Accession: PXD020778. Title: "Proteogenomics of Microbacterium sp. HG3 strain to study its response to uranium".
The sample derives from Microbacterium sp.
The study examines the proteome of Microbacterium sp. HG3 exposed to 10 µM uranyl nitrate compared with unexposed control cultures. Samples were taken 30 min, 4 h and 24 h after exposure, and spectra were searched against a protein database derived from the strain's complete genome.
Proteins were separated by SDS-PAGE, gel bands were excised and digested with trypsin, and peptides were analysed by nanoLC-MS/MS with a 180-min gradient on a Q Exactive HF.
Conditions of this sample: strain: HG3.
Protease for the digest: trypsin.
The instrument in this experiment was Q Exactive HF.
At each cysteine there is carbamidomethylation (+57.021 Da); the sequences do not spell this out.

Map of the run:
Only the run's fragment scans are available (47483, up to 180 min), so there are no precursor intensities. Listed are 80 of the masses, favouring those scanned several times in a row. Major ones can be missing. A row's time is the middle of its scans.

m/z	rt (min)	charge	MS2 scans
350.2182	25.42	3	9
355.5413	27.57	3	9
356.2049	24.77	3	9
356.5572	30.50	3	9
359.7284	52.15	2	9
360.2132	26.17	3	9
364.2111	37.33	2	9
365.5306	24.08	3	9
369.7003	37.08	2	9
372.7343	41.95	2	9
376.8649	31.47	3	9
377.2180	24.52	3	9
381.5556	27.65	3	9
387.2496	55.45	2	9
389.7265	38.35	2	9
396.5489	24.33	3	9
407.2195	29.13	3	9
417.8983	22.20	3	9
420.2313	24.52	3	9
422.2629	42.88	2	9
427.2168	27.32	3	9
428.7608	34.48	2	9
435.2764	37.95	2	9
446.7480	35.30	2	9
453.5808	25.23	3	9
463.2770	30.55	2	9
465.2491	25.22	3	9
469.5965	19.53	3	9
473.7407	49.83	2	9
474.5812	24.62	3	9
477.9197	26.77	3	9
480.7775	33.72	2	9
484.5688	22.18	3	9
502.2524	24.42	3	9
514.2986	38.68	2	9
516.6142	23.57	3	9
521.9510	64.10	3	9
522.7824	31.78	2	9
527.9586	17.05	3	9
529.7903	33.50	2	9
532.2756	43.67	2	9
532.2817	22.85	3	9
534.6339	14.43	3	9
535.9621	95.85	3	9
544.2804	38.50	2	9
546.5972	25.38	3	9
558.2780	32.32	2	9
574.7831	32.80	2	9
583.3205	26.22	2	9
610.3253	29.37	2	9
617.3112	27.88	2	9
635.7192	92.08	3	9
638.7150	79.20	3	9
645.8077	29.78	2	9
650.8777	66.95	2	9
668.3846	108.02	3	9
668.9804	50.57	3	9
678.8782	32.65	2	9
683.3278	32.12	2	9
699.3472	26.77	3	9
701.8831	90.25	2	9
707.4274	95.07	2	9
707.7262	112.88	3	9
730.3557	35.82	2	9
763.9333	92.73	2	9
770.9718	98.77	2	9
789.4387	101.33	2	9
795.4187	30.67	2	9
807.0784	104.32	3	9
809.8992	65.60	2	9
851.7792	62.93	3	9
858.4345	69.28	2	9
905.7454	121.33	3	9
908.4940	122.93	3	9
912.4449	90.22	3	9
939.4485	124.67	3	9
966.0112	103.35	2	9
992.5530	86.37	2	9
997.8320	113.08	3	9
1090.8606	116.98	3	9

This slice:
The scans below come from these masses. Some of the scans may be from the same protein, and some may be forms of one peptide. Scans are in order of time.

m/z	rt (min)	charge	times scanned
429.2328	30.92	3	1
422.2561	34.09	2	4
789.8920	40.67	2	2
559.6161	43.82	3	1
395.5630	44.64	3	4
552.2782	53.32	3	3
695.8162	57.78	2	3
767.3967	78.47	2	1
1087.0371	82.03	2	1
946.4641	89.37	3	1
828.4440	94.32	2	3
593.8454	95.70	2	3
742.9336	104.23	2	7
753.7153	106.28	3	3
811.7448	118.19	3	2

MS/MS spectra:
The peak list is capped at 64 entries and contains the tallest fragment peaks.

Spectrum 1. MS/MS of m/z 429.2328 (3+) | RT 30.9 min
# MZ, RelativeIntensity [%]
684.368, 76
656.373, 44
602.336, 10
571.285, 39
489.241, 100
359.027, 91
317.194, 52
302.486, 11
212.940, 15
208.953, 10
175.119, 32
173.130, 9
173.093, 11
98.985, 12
Marked peaks:
175.12 → y1 +R
317.19 → y3 +AA
489.24 → y5 +GD
571.29 → b5
684.37 → b6 +L
656.37 → a6
Call: ERVEGLIGDAAR 90%
Protein: DNA 3'-5' helicase (PWF71_04700, A0AAJ5VD16, Microbacterium maritypicum)

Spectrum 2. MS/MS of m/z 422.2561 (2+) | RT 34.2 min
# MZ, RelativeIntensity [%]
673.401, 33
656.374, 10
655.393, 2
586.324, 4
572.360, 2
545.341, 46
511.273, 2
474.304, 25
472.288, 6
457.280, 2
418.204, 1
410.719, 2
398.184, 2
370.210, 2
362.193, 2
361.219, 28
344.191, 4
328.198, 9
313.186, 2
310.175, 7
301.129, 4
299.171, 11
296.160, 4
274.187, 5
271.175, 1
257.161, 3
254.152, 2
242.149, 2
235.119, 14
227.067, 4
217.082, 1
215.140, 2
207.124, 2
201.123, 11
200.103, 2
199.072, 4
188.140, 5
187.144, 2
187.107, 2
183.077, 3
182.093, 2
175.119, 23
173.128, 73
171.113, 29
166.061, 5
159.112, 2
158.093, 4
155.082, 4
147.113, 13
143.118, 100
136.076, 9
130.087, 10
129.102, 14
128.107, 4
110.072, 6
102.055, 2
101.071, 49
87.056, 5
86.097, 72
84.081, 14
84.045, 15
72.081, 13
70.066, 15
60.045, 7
Marked peaks:
175.12 → y1 +R
274.19 → y2 +V
361.22 → y3 +S
474.30 → y4 +L
545.34 → y5 +A
673.40 → y6 +Q
171.11 → b2 +GL
299.17 → b3 +Q
370.21 → b4 +A
158.09 → y1-NH3
257.16 → y2-NH3
344.19 → y3-NH3
457.28 → y4-NH3
655.39 → y6-H2O
656.37 → y6-NH3
328.20 → y6-H2O++
143.12 → a2
271.18 → a3
159.11 → internal SV-CO
173.13 → internal LS-CO
187.11 → internal SV
200.10 → internal QA
201.12 → internal LS
242.15 → internal LQ
313.19 → internal LQA
60.05 → immonium S
72.08 → immonium V
84.05 → immonium Q-NH3
86.10 → immonium L/I
101.07 → immonium Q
Call: GLQALSVR 99%
Protein: Cold shock domain-containing protein (NMQ05_13510, A0ACD4B3U5, Microbacterium maritypicum)

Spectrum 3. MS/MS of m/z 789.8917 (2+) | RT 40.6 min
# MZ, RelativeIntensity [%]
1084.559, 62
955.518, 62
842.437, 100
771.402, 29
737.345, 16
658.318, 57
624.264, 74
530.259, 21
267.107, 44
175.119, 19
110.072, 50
Marked peaks:
175.12 → y1 +R
530.26 → y4 +PEE
658.32 → y6 +GA
771.40 → y7 +L
842.44 → y8 +A
955.52 → y9 +I
1084.56 → y10 +E
624.26 → b5
737.35 → b6 +I
267.11 → internal EH
110.07 → immonium H
Call: LDEHEIALGAPEER 99%

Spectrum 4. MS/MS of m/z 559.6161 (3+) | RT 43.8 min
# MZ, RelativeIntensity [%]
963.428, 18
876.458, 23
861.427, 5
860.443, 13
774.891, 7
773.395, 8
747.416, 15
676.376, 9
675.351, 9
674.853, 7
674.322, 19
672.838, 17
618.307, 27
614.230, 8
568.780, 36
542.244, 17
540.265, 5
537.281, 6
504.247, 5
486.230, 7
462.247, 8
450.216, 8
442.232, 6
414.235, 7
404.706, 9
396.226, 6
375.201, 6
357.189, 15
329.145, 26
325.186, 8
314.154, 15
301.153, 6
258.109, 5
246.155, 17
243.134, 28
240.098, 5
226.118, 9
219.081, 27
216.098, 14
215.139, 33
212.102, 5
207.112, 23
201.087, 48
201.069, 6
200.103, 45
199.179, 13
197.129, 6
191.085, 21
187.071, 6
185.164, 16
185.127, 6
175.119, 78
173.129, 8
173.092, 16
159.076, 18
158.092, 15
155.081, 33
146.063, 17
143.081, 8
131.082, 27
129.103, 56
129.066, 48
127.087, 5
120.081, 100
Marked peaks:
175.12 → y1 +R
537.28 → y5
404.71 → y7++ +DR
540.27 → y10++ +VGD
568.78 → y11++ +G
618.31 → y12++ +V
674.85 → y13++ +L
774.89 → y15++ +AE
129.07 → b2 +GA
200.10 → b3 +A
329.15 → b4 +E
442.23 → b5 +L
158.09 → y1-NH3
462.25 → y4-H2O
963.43 → y9-NH3
301.15 → a4
414.24 → a5
216.10 → internal GSA
120.08 → immonium F
675.35 → y13++ 13C
Call: GAAELVGVGDDRGSAFR 99%

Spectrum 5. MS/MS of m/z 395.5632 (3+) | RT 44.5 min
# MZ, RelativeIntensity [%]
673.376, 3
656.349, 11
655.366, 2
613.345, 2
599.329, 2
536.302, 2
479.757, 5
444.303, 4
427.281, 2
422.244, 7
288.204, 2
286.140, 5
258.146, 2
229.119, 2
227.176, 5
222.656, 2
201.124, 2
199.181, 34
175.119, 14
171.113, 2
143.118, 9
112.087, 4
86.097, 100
Marked peaks:
175.12 → y1 +R
444.30 → y3 +LR
222.66 → y3++
673.38 → y6 +GGD
422.24 → y8++ +GI
479.76 → y9++ +D
536.30 → y10++ +L
227.18 → b2 +LL
427.28 → y3-NH3
599.33 → y5-NH3
655.37 → y6-H2O
656.35 → y6-NH3
199.18 → a2
143.12 → internal GI-CO
171.11 → internal GI
201.12 → internal LD-CO
229.12 → internal LD
286.14 → internal LDG
86.10 → immonium L/I
112.09 → immonium R-NH3
Call: LLDGIGGDLRR 99%
Protein: Cold shock domain-containing protein (NMQ05_13510, A0ACD4B3U5, Microbacterium maritypicum)

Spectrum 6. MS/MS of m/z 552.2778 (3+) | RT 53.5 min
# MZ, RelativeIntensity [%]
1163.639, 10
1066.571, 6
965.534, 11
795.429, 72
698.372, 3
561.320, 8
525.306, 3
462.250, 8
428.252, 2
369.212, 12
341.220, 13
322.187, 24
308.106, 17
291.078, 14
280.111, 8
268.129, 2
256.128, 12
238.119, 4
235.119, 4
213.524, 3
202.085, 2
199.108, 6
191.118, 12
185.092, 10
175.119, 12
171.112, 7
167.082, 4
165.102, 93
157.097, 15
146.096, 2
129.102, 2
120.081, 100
Marked peaks:
175.12 → y1 +R
462.25 → y4 +GMV
561.32 → y5 +V
698.37 → y6 +H
795.43 → y7 +P
965.53 → y9 +GL
1066.57 → y10 +T
1163.64 → y11 +P
308.11 → b2 +FC
280.11 → a2
129.10 → internal VG-CO
157.10 → internal VG
167.08 → internal PS-H2O
171.11 → internal GL
185.09 → internal PS
199.11 → internal PT
235.12 → internal PH
238.12 → internal PTG-H2O
256.13 → internal PTG
369.21 → internal PTGL
120.08 → immonium F
Call: FCPSPTGLPHVGMVR 99%
Protein: Glutamate--tRNA ligase (gltX, A0ACD4B1W0, Microbacterium maritypicum)

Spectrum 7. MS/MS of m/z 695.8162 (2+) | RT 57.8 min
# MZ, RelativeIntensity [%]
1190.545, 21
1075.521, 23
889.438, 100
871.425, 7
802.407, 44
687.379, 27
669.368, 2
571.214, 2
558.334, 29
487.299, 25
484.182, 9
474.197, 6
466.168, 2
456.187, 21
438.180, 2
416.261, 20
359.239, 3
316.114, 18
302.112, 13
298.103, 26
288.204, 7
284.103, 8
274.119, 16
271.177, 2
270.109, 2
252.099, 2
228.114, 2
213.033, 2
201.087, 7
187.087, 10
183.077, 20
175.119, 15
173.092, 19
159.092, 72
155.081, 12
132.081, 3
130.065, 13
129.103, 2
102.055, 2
Marked peaks:
175.12 → y1 +R
288.20 → y2 +L
359.24 → y3 +A
416.26 → y4 +G
487.30 → y5 +A
558.33 → y6 +A
687.38 → y7 +E
802.41 → y8 +D
889.44 → y9 +S
1075.52 → y10 +W
1190.55 → y11 +D
201.09 → b2 +EA
316.11 → b3 +D
271.18 → y2-NH3
669.37 → y7-H2O
871.43 → y9-H2O
183.08 → b2-H2O
298.10 → b3-H2O
484.18 → b4-H2O
571.21 → b5-H2O
102.06 → a1
173.09 → a2
274.12 → internal WS
302.11 → internal DW
159.09 → immonium W
Call: EADWSDEAAGALR 99%

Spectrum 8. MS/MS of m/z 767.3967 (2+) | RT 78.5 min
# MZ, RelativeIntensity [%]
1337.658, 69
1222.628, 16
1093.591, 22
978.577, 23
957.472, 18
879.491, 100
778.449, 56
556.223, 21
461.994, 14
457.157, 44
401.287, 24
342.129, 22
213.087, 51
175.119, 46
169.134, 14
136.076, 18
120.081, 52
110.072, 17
Marked peaks:
175.12 → y1 +R
401.29 → y3 +LI
778.45 → y6 +YVD
879.49 → y7 +T
978.58 → y8 +V
1093.59 → y9 +D
1222.63 → y10 +E
1337.66 → y11 +D
556.22 → b5
169.13 → a2
213.09 → internal PD
342.13 → internal PDE
457.16 → internal PDED
136.08 → immonium Y
Call: VPDEDVTYVDLIR 99%
Protein: Glutamate--tRNA ligase (gltX, A0ACD4B1W0, Microbacterium maritypicum)

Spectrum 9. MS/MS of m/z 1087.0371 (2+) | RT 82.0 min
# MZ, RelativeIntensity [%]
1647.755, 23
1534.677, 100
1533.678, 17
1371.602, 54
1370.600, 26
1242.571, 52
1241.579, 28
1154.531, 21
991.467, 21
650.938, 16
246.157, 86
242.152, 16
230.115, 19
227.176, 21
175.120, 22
Marked peaks:
175.12 → y1 +R
246.16 → y2 +A
991.47 → y9
1154.53 → y10 +Y
1241.58 → y11 +S
1370.60 → y12 +E
1533.68 → y13 +Y
227.18 → b2 +LI
230.12 → internal ATG
242.15 → internal GAL
Call: LIATGALYESYSTAEEIDAR 90%
Protein: Glutamate--tRNA ligase (gltX, A0ACD4B1W0, Microbacterium maritypicum)

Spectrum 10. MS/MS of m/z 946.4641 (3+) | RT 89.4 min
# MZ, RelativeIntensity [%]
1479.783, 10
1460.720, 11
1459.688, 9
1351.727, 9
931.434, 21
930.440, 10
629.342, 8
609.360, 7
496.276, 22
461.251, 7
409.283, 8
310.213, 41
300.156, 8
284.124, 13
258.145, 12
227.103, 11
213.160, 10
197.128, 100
Marked peaks:
461.25 → y3 +WQK
629.34 → y5 +PA
300.16 → b3 +LGE
496.28 → b5 +PV
609.36 → b6 +I
258.15 → y2-NH3
284.12 → internal GEP
310.21 → internal PVI
409.28 → internal PVIV
Call: LGEPVIVDDEPVDYFSYRNPAWQK 90%

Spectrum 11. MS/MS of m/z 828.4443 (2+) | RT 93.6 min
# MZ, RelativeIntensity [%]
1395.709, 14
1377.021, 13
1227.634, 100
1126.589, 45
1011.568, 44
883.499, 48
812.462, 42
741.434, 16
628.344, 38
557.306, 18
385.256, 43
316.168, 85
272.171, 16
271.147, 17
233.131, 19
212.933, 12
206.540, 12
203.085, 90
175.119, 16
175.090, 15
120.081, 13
Marked peaks:
175.12 → y1 +R
272.17 → y2 +P
385.26 → y3 +L
557.31 → y5 +GD
628.34 → y6 +A
741.43 → y7 +I
812.46 → y8 +A
883.50 → y9 +A
1011.57 → y11 +GA
1126.59 → y12 +D
1227.63 → y13 +T
203.09 → b2 +AM
316.17 → b3 +L
175.09 → a2
Call: AMLLTDGAAAIAGDLPR 99%

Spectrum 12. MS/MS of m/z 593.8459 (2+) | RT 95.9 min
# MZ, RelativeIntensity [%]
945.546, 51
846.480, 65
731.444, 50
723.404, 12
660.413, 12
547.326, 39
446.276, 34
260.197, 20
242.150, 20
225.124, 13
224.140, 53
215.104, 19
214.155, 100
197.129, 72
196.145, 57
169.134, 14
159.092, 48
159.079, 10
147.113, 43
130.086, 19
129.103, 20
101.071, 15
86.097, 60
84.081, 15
Marked peaks:
147.11 → y1 +K
260.20 → y2 +L
446.28 → y3 +W
547.33 → y4 +T
660.41 → y5 +L
731.44 → y6 +A
846.48 → y7 +D
945.55 → y8 +V
242.15 → b2 +QL
129.10 → y1-H2O
130.09 → y1-NH3
224.14 → b2-H2O
225.12 → b2-NH3
723.40 → b7-H2O
101.07 → a1
214.16 → a2
215.10 → internal VD
84.08 → immonium K-NH3
86.10 → immonium L/I
159.09 → immonium W
Call: QLVDALTWLK 99%
Protein: Glutamate--tRNA ligase (gltX, A0ACD4B1W0, Microbacterium maritypicum)

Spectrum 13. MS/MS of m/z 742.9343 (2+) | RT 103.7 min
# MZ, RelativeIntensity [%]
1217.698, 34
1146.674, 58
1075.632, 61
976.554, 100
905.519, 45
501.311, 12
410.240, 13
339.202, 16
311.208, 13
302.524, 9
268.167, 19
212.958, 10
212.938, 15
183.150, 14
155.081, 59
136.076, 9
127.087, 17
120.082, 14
Marked peaks:
501.31 → y5
905.52 → y8 +YQL
976.55 → y9 +A
1075.63 → y10 +V
1146.67 → y11 +A
1217.70 → y12 +A
155.08 → b2 +GP
268.17 → b3 +L
339.20 → b4 +A
410.24 → b5 +A
127.09 → a2
311.21 → a4
136.08 → immonium Y
Call: GPLAAVAYQLVGGLR 99%

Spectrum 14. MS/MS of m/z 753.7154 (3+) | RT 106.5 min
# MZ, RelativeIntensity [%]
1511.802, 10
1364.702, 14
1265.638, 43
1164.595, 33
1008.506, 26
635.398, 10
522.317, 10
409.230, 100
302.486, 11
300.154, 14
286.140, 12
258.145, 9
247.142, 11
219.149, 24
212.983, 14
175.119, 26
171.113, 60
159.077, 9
Marked peaks:
175.12 → y1 +R
409.23 → y3 +PH
522.32 → y4 +I
635.40 → y5 +L
1008.51 → y8 +EED
1164.60 → y10 +GV
1265.64 → y11 +T
1364.70 → y12 +V
1511.80 → y13 +F
171.11 → b2 +GL
300.15 → b3 +E
159.08 → internal TG
219.15 → internal VF-CO
247.14 → internal VF
258.15 → internal VTG
286.14 → internal DAV
Call: GLEYDAVFVTGVEEDLIPHR 99%
Protein: DNA 3'-5' helicase (PWF71_04700, A0AAJ5VD16, Microbacterium maritypicum)

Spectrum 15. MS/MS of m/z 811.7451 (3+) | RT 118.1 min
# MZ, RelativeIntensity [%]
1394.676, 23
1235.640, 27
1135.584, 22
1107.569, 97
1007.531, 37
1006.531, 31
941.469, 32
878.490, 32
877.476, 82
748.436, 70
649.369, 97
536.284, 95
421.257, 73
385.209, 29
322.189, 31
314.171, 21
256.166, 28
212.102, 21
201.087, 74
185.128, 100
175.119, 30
Marked peaks:
175.12 → y1 +R
322.19 → y2 +F
421.26 → y3 +V
536.28 → y4 +D
649.37 → y5 +L
748.44 → y6 +V
877.48 → y7 +E
1006.53 → y8 +E
1107.57 → y9 +T
1235.64 → y10 +Q
185.13 → b2 +AL
256.17 → b3 +A
385.21 → b4 +E
201.09 → internal AE
314.17 → internal LAE
1007.53 → y8 13C
Call: ALAELDAGEAVSAQTEEVLDVFR 99%

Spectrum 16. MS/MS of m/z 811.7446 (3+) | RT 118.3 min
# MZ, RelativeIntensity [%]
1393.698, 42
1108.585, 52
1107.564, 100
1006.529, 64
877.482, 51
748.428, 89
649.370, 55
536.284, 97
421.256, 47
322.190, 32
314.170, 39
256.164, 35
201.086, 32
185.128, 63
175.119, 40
The same precursor as scan 15 and at about the same time. Recurring here: that scan's y2, y3, y4, y5, y6, y7, y8 and y9.
Marked peaks:
175.12 → y1 +R
322.19 → y2 +F
421.26 → y3 +V
536.28 → y4 +D
649.37 → y5 +L
748.43 → y6 +V
877.48 → y7 +E
1006.53 → y8 +E
1107.56 → y9 +T
1393.70 → y12 +SAQ
185.13 → b2 +AL
256.16 → b3 +A
201.09 → internal AE
314.17 → internal LAE
Call: ALAELDAGEAVSAQTEEVLDVFR 99%

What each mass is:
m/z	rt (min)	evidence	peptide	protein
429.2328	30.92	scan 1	ERVEGLIGDAAR	DNA 3'-5' helicase (A0AAJ5VD16)
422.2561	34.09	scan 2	GLQALSVR	Cold shock domain-containing protein (A0ACD4B3U5)
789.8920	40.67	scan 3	LDEHEIALGAPEER	-
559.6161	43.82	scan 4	GAAELVGVGDDRGSAFR	-
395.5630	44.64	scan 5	LLDGIGGDLRR	Cold shock domain-containing protein (A0ACD4B3U5)
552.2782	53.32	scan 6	FCPSPTGLPHVGMVR	gltX
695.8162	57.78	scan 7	EADWSDEAAGALR	-
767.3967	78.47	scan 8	VPDEDVTYVDLIR	gltX
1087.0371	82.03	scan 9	LIATGALYESYSTAEEIDAR	gltX
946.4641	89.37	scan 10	LGEPVIVDDEPVDYFSYRNPAWQK	-
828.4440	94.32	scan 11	AMLLTDGAAAIAGDLPR	-
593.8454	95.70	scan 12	QLVDALTWLK	gltX
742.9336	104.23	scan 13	GPLAAVAYQLVGGLR	-
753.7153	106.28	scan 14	GLEYDAVFVTGVEEDLIPHR	DNA 3'-5' helicase (A0AAJ5VD16)
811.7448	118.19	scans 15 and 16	ALAELDAGEAVSAQTEEVLDVFR	-

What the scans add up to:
- Scans 1 and 14: 2 peptides of DNA 3'-5' helicase (PWF71_04700, A0AAJ5VD16, Microbacterium maritypicum). These scans cover residues 91-102 and 623-642 of its 824 residues.
- Scans 2 and 5: 2 peptides of Cold shock domain-containing protein (NMQ05_13510, A0ACD4B3U5, Microbacterium maritypicum). These scans cover residues 55-62 and 91-101 of its 126 residues.
- Scans 6, 8, 9 and 12: 4 peptides of Glutamate--tRNA ligase (gltX, A0ACD4B1W0, Microbacterium maritypicum). These scans cover residues 20-34, 69-78, 110-129 and 169-181 of its 501 residues.